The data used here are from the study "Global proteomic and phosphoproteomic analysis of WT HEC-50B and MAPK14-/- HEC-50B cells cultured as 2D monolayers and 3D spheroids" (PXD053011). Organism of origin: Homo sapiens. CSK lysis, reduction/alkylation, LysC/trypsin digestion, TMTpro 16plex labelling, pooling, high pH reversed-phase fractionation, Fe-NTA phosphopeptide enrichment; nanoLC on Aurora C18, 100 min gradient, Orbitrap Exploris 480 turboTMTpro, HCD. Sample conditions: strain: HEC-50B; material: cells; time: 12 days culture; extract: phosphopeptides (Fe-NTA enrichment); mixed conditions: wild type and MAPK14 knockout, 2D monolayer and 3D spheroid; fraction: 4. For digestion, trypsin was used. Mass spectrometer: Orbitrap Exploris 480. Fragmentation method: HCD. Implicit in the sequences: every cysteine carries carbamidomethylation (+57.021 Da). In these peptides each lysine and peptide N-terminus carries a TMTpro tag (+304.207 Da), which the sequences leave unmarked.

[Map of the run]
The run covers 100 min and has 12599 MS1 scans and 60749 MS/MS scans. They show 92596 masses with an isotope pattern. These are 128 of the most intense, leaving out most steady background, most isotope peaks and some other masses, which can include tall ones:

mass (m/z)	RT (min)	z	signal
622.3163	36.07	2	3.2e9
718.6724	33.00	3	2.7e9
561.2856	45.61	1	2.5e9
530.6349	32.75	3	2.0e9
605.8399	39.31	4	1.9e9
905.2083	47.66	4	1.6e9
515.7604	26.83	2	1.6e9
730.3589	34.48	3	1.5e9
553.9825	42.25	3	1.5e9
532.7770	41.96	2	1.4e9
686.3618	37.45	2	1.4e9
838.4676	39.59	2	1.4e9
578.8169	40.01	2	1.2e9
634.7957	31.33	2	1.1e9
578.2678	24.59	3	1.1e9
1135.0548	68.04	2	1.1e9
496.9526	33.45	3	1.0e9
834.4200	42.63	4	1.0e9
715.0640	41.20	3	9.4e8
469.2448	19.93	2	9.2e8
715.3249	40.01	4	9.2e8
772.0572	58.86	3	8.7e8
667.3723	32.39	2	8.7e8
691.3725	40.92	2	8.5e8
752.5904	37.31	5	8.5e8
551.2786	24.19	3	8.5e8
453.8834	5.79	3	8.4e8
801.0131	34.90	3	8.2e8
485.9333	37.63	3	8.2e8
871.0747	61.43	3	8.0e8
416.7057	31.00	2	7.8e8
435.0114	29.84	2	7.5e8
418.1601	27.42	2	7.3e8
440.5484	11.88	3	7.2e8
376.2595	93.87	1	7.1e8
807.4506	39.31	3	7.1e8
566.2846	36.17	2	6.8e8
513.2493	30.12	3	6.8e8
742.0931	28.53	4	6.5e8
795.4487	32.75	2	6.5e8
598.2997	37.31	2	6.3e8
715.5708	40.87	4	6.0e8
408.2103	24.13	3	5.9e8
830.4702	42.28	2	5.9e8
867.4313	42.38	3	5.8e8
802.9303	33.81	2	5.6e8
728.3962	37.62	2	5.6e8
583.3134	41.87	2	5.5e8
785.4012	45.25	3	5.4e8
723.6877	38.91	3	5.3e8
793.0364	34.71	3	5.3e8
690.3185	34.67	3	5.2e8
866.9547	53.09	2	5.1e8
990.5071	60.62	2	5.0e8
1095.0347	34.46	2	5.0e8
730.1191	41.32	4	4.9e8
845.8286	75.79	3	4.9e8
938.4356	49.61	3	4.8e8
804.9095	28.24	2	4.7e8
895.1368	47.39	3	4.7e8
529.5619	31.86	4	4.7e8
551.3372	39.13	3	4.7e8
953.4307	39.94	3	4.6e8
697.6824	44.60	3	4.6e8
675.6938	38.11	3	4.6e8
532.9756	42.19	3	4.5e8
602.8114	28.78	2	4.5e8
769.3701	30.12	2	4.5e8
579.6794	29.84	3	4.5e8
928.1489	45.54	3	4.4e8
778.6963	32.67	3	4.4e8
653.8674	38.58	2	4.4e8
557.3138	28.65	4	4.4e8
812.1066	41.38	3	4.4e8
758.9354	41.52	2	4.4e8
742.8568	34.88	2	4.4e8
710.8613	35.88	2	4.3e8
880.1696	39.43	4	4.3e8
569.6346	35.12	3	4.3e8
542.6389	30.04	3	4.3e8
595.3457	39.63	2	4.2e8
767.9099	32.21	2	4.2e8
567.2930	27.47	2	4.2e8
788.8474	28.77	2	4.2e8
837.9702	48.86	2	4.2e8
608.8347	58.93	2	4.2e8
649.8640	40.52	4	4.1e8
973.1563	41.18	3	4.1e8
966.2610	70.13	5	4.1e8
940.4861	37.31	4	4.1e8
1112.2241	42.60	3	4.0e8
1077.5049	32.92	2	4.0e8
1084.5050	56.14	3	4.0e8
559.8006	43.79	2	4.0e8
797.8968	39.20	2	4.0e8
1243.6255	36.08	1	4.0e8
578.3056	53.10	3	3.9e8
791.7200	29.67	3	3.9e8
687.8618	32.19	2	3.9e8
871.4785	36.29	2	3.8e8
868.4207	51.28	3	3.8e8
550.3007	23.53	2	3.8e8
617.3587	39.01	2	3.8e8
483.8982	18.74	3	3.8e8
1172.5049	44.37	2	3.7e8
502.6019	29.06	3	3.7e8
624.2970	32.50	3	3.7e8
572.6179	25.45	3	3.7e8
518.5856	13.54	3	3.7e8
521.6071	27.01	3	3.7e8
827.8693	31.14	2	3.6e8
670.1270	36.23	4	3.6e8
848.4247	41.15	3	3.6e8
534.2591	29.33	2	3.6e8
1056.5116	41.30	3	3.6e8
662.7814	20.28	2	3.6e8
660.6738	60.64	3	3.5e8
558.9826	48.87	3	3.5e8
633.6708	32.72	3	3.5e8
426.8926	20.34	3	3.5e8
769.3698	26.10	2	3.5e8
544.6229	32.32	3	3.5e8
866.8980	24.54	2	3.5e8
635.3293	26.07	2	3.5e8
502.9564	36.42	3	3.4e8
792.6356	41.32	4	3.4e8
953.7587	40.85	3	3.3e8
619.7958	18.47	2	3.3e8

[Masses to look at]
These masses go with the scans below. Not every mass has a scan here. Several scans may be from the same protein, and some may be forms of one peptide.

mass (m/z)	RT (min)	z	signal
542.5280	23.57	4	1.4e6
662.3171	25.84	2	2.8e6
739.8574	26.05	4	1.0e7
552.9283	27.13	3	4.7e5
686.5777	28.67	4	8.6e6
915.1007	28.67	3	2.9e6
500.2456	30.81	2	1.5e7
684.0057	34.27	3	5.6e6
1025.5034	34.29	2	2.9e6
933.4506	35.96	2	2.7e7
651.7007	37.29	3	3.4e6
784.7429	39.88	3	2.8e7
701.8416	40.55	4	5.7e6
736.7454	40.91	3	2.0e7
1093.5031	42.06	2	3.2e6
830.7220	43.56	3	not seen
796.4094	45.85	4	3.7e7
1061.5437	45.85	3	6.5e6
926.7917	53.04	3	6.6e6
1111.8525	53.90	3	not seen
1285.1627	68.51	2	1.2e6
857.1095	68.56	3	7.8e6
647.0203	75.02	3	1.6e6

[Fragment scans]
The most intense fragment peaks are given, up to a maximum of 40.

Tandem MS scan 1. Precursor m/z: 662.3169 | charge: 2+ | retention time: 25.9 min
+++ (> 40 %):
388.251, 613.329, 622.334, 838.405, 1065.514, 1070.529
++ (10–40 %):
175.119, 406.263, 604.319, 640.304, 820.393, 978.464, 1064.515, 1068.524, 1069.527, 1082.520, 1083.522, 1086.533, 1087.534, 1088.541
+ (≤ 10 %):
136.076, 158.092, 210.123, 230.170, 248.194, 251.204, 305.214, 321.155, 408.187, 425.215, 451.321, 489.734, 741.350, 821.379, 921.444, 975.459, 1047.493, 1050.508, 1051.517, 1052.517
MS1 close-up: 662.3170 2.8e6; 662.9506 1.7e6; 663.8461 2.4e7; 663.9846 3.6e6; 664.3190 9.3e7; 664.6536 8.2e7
Putative peptide: T[Phospho]PTSQSYR
Assignment confidence: 99%
Identified fragments:
m/z 175.12: y1
m/z 425.22: y3
m/z 640.30: y5
m/z 741.35: y6
m/z 838.41: y7
m/z 158.09: y1-NH3
m/z 321.16: y2-NH3
m/z 408.19: y3-NH3
m/z 820.39: y7-H2O
m/z 821.38: y7-NH3
m/z 613.33: precursor-H3PO4^2+
m/z 136.08: Imm-Y
m/z 305.21: tag ion

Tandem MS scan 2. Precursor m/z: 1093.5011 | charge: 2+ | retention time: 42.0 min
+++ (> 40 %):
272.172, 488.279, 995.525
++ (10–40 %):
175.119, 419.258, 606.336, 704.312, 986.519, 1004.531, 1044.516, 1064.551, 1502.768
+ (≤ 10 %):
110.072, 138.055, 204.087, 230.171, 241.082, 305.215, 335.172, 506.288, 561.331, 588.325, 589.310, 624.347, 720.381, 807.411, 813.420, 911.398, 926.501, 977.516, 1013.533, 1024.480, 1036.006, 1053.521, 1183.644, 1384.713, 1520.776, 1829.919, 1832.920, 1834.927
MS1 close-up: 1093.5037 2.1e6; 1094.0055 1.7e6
Putative peptide: NS[Phospho]PNNISGISNPPGT[Phospho]PR
Assignment confidence: 99%
Identified fragments:
m/z 175.12: y1
m/z 272.17: y2
m/z 704.31: y6
m/z 419.26: b1
m/z 911.40: b5
m/z 1024.48: b6
m/z 606.34: y6-H3PO4
m/z 720.38: y7-H3PO4
m/z 807.41: y8-H3PO4
m/z 977.52: y10-H3PO4
m/z 1064.55: y11-H3PO4
m/z 1502.77: y15-H3PO4
m/z 488.28: b2-H3PO4
m/z 813.42: b5-H3PO4
m/z 926.50: b6-H3PO4
m/z 1013.53: b7-H3PO4
m/z 1183.64: b9-H3PO4
m/z 1384.71: b11-H3PO4
m/z 1044.52: precursor-H3PO4^2+
m/z 305.22: tag ion

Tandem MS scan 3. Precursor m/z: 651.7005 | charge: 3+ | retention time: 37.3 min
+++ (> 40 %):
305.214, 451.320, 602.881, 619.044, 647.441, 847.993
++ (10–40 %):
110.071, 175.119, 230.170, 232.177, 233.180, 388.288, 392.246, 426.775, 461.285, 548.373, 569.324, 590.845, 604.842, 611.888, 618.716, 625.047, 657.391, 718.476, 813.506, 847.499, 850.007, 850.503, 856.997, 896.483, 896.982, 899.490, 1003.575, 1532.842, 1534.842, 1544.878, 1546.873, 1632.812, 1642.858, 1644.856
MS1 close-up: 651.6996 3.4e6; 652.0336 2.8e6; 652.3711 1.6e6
Putative peptide: KDS[Phospho]ESAPVK
Assignment confidence: 90%
Lower-ranked matches: KDSES[Phospho]APVK (prob. 10%)
Positional isomers that this scan does not fully resolve.
Identified fragments (first sequence):
m/z 451.32: y1
m/z 647.44: y3
m/z 718.48: y4
m/z 426.78: b2^2+
m/z 1003.58: y7-H3PO4
m/z 461.29: b3-H3PO4^2+
m/z 569.32: b5-H3PO4^2+
m/z 604.84: b6-H3PO4^2+
m/z 619.04: precursor-H3PO4^3+
m/z 305.21: tag ion

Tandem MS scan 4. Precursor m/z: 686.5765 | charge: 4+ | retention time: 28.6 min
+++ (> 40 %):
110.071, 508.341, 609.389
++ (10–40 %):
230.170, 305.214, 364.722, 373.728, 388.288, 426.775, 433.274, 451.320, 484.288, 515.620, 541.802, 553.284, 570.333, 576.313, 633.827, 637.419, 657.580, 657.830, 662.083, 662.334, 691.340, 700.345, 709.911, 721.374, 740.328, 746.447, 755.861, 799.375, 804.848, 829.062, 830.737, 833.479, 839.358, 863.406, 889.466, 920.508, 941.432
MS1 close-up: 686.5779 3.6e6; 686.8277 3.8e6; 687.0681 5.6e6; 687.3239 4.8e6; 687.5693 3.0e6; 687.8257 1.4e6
Putative peptide: KDDDS[Phospho]DDESQSSHTGK
Assignment confidence: 99%
Identified fragments:
m/z 451.32: y1
m/z 508.34: y2
m/z 609.39: y3
m/z 746.45: y4
m/z 373.73: y4^2+
m/z 833.48: y5
m/z 920.51: y6
m/z 426.78: b2^2+
m/z 484.29: b3^2+
m/z 541.80: b4^2+
m/z 740.33: b7^2+
m/z 804.85: b8^2+
m/z 364.72: y4-H2O^2+
m/z 576.31: b5-H3PO4^2+
m/z 633.83: b6-H3PO4^2+
m/z 691.34: b7-H3PO4^2+
m/z 755.86: b8-H3PO4^2+
m/z 799.38: b9-H3PO4^2+
m/z 839.36: b9-H2O^2+
m/z 863.41: b10-H3PO4^2+
m/z 662.08: precursor-H3PO4^4+
m/z 110.07: Imm-H
m/z 305.21: tag ion
m/z 662.33: precursor-H3PO4^4+ iso1

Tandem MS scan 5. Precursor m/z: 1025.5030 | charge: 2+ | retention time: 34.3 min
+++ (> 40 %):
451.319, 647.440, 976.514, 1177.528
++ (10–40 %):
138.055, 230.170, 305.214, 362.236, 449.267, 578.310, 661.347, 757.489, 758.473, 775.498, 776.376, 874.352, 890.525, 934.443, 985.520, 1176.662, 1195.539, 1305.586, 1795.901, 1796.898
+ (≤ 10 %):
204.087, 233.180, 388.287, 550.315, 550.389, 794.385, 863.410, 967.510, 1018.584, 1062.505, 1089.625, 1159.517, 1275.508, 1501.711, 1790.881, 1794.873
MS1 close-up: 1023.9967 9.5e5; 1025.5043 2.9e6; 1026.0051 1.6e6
Putative peptide: GSET[Phospho]DSAQDQPVK
Assignment confidence: 85%
Lower-ranked matches: GSETDS[Phospho]AQDQPVK (prob. 10%)
Positional isomers that this scan does not fully resolve.
Identified fragments (first sequence):
m/z 451.32: y1
m/z 550.39: y2
m/z 647.44: y3
m/z 775.50: y4
m/z 890.53: y5
m/z 1018.58: y6
m/z 1089.63: y7
m/z 1176.66: y8
m/z 362.24: b1
m/z 449.27: b2
m/z 578.31: b3
m/z 874.35: b5
m/z 1275.51: b9
m/z 757.49: y4-H2O
m/z 758.47: y4-NH3
m/z 661.35: b4-H3PO4
m/z 776.38: b5-H3PO4
m/z 863.41: b6-H3PO4
m/z 934.44: b7-H3PO4
m/z 1062.51: b8-H3PO4
m/z 1177.53: b9-H3PO4
m/z 1305.59: b10-H3PO4
m/z 1501.71: b12-H3PO4
m/z 550.32: a3
m/z 976.51: precursor-H3PO4^2+
m/z 305.21: tag ion

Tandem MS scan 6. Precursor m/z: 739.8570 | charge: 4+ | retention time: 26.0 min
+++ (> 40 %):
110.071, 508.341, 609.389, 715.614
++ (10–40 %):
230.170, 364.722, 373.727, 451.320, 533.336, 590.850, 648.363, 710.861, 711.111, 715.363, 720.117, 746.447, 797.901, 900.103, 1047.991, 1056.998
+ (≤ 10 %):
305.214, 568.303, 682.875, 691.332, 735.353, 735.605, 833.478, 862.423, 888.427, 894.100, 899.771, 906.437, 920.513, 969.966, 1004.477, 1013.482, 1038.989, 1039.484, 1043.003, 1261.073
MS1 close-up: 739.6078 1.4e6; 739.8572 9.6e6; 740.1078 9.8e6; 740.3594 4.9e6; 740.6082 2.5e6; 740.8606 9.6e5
Compared with scan 4, this peptide measures about 213.12 Da heavier. Shared peaks include scan 4's y1, y2, y3, y4, y4^2+, y5 and y6. Shifted by that mass, divided by the ion's charge: scan 4's b2^2+ to 533.34 (b4^2+ here), b3^2+ to 590.85 (b5^2+ here), b4^2+ to 648.36 (b6^2+ here).
Putative peptide: GRKDDDS[Phospho]DDESQSSHTGK
Assignment confidence: 99%
Identified fragments:
m/z 451.32: y1
m/z 508.34: y2
m/z 609.39: y3
m/z 746.45: y4
m/z 373.73: y4^2+
m/z 833.48: y5
m/z 920.51: y6
m/z 568.30: y8^2+
m/z 533.34: b4^2+
m/z 590.85: b5^2+
m/z 648.36: b6^2+
m/z 364.72: y4-H2O^2+
m/z 682.88: b7-H3PO4^2+
m/z 797.90: b9-H3PO4^2+
m/z 862.42: b10-H3PO4^2+
m/z 969.97: b12-H3PO4^2+
m/z 1013.48: b13-H3PO4^2+
m/z 1057.00: b14-H3PO4^2+
m/z 715.36: precursor-H3PO4^4+
m/z 735.35: precursor-H2O^4+
m/z 735.61: precursor-NH3^4+
m/z 110.07: Imm-H
m/z 305.21: tag ion
m/z 715.61: precursor-H3PO4^4+ iso1

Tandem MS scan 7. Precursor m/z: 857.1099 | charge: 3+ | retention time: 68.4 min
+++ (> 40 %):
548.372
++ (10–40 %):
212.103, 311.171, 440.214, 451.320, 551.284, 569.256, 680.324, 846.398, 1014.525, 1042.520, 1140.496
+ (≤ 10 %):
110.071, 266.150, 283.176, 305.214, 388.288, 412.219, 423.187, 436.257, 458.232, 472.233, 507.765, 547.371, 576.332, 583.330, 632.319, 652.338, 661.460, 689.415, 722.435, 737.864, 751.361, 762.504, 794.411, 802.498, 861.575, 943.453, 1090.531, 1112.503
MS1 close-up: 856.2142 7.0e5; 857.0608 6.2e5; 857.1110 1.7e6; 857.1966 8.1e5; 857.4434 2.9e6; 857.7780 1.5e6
Putative peptide: MDEPS[Phospho]PVPNVEEVTLPK
Assignment confidence: 99%
Identified fragments:
m/z 451.32: y1
m/z 548.37: y2
m/z 661.46: y3
m/z 762.50: y4
m/z 861.58: y5
m/z 436.26: b1
m/z 551.28: b2
m/z 680.32: b3
m/z 1140.50: b7
m/z 846.40: b5-H3PO4
m/z 943.45: b6-H3PO4
m/z 1042.52: b7-H3PO4
m/z 1112.50: a7
m/z 212.10: PN internal
m/z 311.17: VPN internal
m/z 440.21: PNVE internal
m/z 569.26: PNVEE internal
m/z 305.21: tag ion

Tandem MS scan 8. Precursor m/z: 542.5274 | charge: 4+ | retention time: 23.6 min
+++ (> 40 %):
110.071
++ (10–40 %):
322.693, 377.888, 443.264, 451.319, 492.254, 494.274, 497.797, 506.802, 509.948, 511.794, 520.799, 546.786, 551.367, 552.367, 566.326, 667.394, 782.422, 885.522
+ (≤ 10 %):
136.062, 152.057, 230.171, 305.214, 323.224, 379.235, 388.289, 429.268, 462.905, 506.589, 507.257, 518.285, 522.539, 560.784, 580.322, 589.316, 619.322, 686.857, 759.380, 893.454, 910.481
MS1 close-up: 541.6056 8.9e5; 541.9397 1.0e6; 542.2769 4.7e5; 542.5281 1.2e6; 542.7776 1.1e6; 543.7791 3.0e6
Putative peptide: RNS[Phospho]LQHHQDDTK
Assignment confidence: 99%
Identified fragments:
m/z 451.32: y1
m/z 552.37: y2
m/z 667.39: y3
m/z 782.42: y4
m/z 910.48: y5
m/z 492.25: b5^2+
m/z 560.78: b6^2+
m/z 893.45: y5-NH3
m/z 322.69: b3-H3PO4^2+
m/z 379.24: b4-H3PO4^2+
m/z 885.52: b5-H3PO4
m/z 443.26: b5-H3PO4^2+
m/z 511.79: b6-H3PO4^2+
m/z 580.32: b7-H3PO4^2+
m/z 759.38: b10-H3PO4^2+
m/z 110.07: Imm-H
m/z 305.21: tag ion

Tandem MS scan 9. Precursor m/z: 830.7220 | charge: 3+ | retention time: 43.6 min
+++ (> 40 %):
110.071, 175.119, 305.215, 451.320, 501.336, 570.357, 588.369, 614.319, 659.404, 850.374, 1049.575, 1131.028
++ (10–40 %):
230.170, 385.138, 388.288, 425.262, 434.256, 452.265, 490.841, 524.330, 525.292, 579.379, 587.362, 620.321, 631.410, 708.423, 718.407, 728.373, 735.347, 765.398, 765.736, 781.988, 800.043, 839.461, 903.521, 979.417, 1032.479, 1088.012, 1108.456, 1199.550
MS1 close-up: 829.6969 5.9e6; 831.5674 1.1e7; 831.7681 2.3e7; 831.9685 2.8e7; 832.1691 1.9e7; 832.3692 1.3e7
Putative peptide: RVVEDEGS[Phospho]S[Phospho]VEMEQK
Assignment confidence: 90%
Identified fragments:
m/z 451.32: y1
m/z 579.38: y2
m/z 708.42: y3
m/z 839.46: y4
m/z 903.52: b5
m/z 452.27: b5^2+
m/z 305.22: tag ion

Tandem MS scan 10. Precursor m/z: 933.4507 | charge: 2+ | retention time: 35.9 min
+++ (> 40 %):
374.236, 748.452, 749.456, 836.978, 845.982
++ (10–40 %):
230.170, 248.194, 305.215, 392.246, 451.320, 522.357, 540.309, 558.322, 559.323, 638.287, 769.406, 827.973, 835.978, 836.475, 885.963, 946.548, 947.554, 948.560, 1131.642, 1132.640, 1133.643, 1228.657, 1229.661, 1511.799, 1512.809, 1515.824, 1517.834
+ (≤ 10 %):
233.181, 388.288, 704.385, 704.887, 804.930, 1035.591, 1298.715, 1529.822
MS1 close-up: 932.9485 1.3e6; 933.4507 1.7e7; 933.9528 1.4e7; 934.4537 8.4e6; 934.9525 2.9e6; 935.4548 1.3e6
Putative peptide: S[Phospho]PSPS[Phospho]PTPEAK
Assignment confidence: 75%
Lower-ranked matches: SPS[Phospho]PS[Phospho]PTPEAK (prob. 15%); S[Phospho]PS[Phospho]PSPTPEAK (prob. 10%)
Positional isomers that this scan does not fully resolve.
Identified fragments (first sequence):
m/z 451.32: y1
m/z 522.36: y2
m/z 748.45: y4
m/z 946.55: y6
m/z 558.32: b3-H3PO4
m/z 638.29: b3-H2O
m/z 305.22: tag ion

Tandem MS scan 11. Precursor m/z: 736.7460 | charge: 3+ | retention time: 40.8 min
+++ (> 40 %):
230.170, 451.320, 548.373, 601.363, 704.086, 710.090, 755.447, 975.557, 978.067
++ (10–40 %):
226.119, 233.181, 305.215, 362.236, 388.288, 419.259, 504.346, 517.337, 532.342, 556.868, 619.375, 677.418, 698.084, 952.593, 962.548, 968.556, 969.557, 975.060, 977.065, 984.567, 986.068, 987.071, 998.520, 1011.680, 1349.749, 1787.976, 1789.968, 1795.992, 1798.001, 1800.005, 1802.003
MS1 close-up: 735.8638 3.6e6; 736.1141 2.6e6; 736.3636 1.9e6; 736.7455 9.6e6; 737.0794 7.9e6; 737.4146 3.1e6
Putative peptide: GGLS[Phospho]PANDTGAKK
Assignment confidence: 99%
Identified fragments:
m/z 451.32: y1
m/z 1011.68: y4
m/z 556.87: y5^2+
m/z 755.45: y9^2+
m/z 1789.97: y11
m/z 362.24: b1
m/z 419.26: b2
m/z 532.34: b3
m/z 601.36: b4-H3PO4
m/z 998.52: b8-H3PO4
m/z 504.35: a3
m/z 704.09: precursor-H3PO4^3+
m/z 305.22: tag ion

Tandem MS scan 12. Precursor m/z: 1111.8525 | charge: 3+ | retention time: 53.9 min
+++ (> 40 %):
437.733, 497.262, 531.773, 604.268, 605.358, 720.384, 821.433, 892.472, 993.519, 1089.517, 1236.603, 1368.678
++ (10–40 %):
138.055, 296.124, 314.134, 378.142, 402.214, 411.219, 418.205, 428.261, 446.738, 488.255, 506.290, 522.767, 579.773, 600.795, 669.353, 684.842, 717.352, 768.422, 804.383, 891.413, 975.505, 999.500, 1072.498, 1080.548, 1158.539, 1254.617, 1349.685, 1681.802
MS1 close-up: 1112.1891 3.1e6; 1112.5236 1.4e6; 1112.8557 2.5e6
Putative peptide: GATSAEPGSSNHTNM[Oxidation]GNLAVLSQGNTS[Phospho]SSR via the M+1 peak
Assignment confidence: 20%
Lower-ranked matches: GATSAEPGSSNHTNM[Oxidation]GNLAVLSQGNTSSS[Phospho]R via the M+1 peak (prob. 15%); GATSAEPGSSNHTNM[Oxidation]GNLAVLSQGNTSS[Phospho]SR via the M+1 peak (prob. 15%)
Positional isomers that this scan does not fully resolve.
Identified fragments (first sequence):
m/z 821.43: b6
m/z 975.51: b8
m/z 418.21: y4-H3PO4

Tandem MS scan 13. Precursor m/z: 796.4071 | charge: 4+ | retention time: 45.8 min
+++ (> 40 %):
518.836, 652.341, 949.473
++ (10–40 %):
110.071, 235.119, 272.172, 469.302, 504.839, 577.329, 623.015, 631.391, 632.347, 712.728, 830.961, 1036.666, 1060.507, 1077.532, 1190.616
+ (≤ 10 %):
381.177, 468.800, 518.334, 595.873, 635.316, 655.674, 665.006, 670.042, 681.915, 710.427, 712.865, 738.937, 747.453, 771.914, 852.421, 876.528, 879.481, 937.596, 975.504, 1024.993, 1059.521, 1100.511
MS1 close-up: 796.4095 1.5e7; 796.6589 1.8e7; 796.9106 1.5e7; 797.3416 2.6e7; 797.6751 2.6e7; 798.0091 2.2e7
Putative peptide: KAEVPGATGGDS[Phospho]PHLQPAEPPGEPR
Assignment confidence: 99%
Identified fragments:
m/z 272.17: y2
m/z 652.34: y6
m/z 852.42: y8
m/z 949.47: y9
m/z 1077.53: y10
m/z 1190.62: y11
m/z 712.87: y13^2+
m/z 937.60: b3
m/z 469.30: b3^2+
m/z 1036.67: b4
m/z 518.84: b4^2+
m/z 595.87: b6^2+
m/z 631.39: b7^2+
m/z 681.92: b8^2+
m/z 710.43: b9^2+
m/z 738.94: b10^2+
m/z 665.01: b14^3+
m/z 635.32: y6-NH3
m/z 1059.52: y10-H2O
m/z 1060.51: y10-NH3
m/z 1024.99: y21-H3PO4^2+
m/z 830.96: b12-H3PO4^2+
m/z 879.48: b13-H3PO4^2+
m/z 771.91: precursor-H3PO4^4+
m/z 235.12: PH internal
m/z 381.18: EPPG internal
m/z 110.07: Imm-H

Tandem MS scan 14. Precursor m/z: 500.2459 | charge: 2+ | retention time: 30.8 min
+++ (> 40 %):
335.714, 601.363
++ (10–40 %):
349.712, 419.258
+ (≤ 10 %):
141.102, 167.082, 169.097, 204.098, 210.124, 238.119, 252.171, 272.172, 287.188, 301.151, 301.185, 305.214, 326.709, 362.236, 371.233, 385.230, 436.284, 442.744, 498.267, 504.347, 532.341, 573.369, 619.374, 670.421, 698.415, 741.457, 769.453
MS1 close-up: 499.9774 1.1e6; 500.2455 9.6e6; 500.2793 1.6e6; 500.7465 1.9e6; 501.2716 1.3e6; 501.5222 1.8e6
Relative to scan 11, this peptide measures about 1208.74 Da lighter. The peaks in common include that scan's b1, b2 and b3.
Putative peptide: GGLS[Phospho]PAN
Assignment confidence: 99%
Identified fragments:
m/z 204.10: y2
m/z 301.15: y3
m/z 362.24: b1
m/z 419.26: b2
m/z 532.34: b3
m/z 601.36: b4-H3PO4
m/z 698.42: b5-H3PO4
m/z 769.45: b6-H3PO4
m/z 504.35: a3
m/z 305.21: tag ion

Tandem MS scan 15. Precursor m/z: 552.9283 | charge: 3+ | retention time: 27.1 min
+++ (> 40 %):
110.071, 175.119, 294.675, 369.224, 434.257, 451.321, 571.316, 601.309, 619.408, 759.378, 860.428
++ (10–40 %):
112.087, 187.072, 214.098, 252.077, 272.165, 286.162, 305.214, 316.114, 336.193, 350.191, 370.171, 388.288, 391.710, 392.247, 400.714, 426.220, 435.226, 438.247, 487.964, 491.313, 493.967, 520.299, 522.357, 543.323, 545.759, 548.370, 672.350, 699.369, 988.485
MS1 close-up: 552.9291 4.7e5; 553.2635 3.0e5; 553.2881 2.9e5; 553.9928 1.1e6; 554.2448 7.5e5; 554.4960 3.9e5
Putative peptide: EHQTSAYS[Phospho]PPR
Assignment confidence: 99%
Identified fragments:
m/z 175.12: y1
m/z 369.22: y3
m/z 434.26: b1
m/z 571.32: b2
m/z 286.16: b2^2+
m/z 699.37: b3
m/z 350.19: b3^2+
m/z 400.71: b4^2+
m/z 438.25: y4-H3PO4
m/z 601.31: y5-H3PO4
m/z 672.35: y6-H3PO4
m/z 759.38: y7-H3PO4
m/z 860.43: y8-H3PO4
m/z 988.49: y9-H3PO4
m/z 391.71: b4-H2O^2+
m/z 435.23: b5-H2O^2+
m/z 543.32: a2
m/z 110.07: Imm-H
m/z 112.09: Imm-R-NH3
m/z 305.21: tag ion

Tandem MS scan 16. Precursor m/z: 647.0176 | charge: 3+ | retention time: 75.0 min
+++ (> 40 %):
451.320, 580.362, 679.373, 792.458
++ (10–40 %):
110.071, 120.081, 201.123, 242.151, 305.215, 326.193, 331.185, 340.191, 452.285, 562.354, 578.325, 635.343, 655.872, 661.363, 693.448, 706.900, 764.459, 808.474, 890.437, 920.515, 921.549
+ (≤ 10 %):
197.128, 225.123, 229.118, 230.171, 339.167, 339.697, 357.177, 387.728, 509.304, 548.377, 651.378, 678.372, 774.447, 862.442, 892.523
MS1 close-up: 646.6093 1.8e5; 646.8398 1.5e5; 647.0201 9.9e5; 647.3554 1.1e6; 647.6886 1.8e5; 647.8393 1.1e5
Putative peptide: FGS[Phospho]TLQLDLEK
Assignment confidence: 85%
Lower-ranked matches: FGST[Phospho]LQLDLEK (prob. 10%)
Positional isomers that this scan does not fully resolve.
Identified fragments (first sequence):
m/z 451.32: y1
m/z 580.36: y2
m/z 693.45: y3
m/z 808.47: y4
m/z 921.55: y5
m/z 452.29: b1
m/z 509.30: b2
m/z 890.44: b5
m/z 562.35: y2-H2O
m/z 578.33: b3-H3PO4
m/z 679.37: b4-H3PO4
m/z 792.46: b5-H3PO4
m/z 920.52: b6-H3PO4
m/z 862.44: a5
m/z 201.12: LD-CO internal
m/z 229.12: LD internal
m/z 242.15: LQ internal
m/z 357.18: QLD internal
m/z 120.08: Imm-F
m/z 305.22: tag ion

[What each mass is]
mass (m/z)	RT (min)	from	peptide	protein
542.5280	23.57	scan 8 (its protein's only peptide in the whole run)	RNS[Phospho]LQHHQDDTK	CEP128 (rests on one peptide)
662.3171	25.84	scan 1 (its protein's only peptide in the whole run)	T[Phospho]PTSQSYR	ZNF281 (rests on one peptide)
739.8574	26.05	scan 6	GRKDDDS[Phospho]DDESQSSHTGK	UFL1
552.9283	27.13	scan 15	EHQTSAYS[Phospho]PPR	ZFYVE19
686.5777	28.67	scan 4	KDDDS[Phospho]DDESQSSHTGK	UFL1
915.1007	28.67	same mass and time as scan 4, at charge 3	KDDDS[Phospho]DDESQSSHTGK	UFL1
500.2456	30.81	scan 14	GGLS[Phospho]PAN	NMT1
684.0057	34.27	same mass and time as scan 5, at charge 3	GSET[Phospho]DSAQDQPVK (site uncertain)	NMT1
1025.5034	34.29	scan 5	GSET[Phospho]DSAQDQPVK (site uncertain)	NMT1
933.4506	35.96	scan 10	S[Phospho]PSPS[Phospho]PTPEAK (site uncertain)	SMARCC2
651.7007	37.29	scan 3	KDS[Phospho]ESAPVK (site uncertain)	SMARCC2
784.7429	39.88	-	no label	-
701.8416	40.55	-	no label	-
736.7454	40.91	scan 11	GGLS[Phospho]PANDTGAKK	NMT1
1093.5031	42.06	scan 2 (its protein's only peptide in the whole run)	NS[Phospho]PNNISGISNPPGT[Phospho]PR	SSBP3 (rests on one peptide)
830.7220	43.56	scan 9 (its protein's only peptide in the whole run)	RVVEDEGS[Phospho]S[Phospho]VEMEQK	CCDC82 (rests on one peptide)
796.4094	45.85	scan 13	KAEVPGATGGDS[Phospho]PHLQPAEPPGEPR	MYEF2
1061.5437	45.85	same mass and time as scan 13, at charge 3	KAEVPGATGGDS[Phospho]PHLQPAEPPGEPR	MYEF2
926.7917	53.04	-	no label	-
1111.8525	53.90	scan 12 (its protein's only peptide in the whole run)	GATSAEPGSSNHTNM[Oxidation]GNLAVLSQGNTS[Phospho]SSR via the M+1 peak (only a guess)	ZNF281, if the peptide is right (rests on one peptide)
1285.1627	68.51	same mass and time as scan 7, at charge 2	MDEPS[Phospho]PVPNVEEVTLPK	SMARCC2
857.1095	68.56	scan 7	MDEPS[Phospho]PVPNVEEVTLPK	SMARCC2
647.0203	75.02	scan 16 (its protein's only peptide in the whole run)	FGS[Phospho]TLQLDLEK (site uncertain)	R3HCC1 (rests on one peptide)

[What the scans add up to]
- Scans 3, 7 and 10: 3 peptides of SWI/SNF complex subunit SMARCC2 (SMARCC2, Q8TAQ2). These scans cover residues 302-312, 343-359 and 365-373 of its 1214 residues.
- Scans 4 and 6: 2 peptides of E3 UFM1-protein ligase 1 (UFL1, O94874). These scans cover residues 452-469 of its 794 residues.
- Scans 5, 11 and 14: 3 peptides of Glycylpeptide N-tetradecanoyltransferase 1 (NMT1, P30419). These scans cover residues 44-56 and 68-80 of its 496 residues.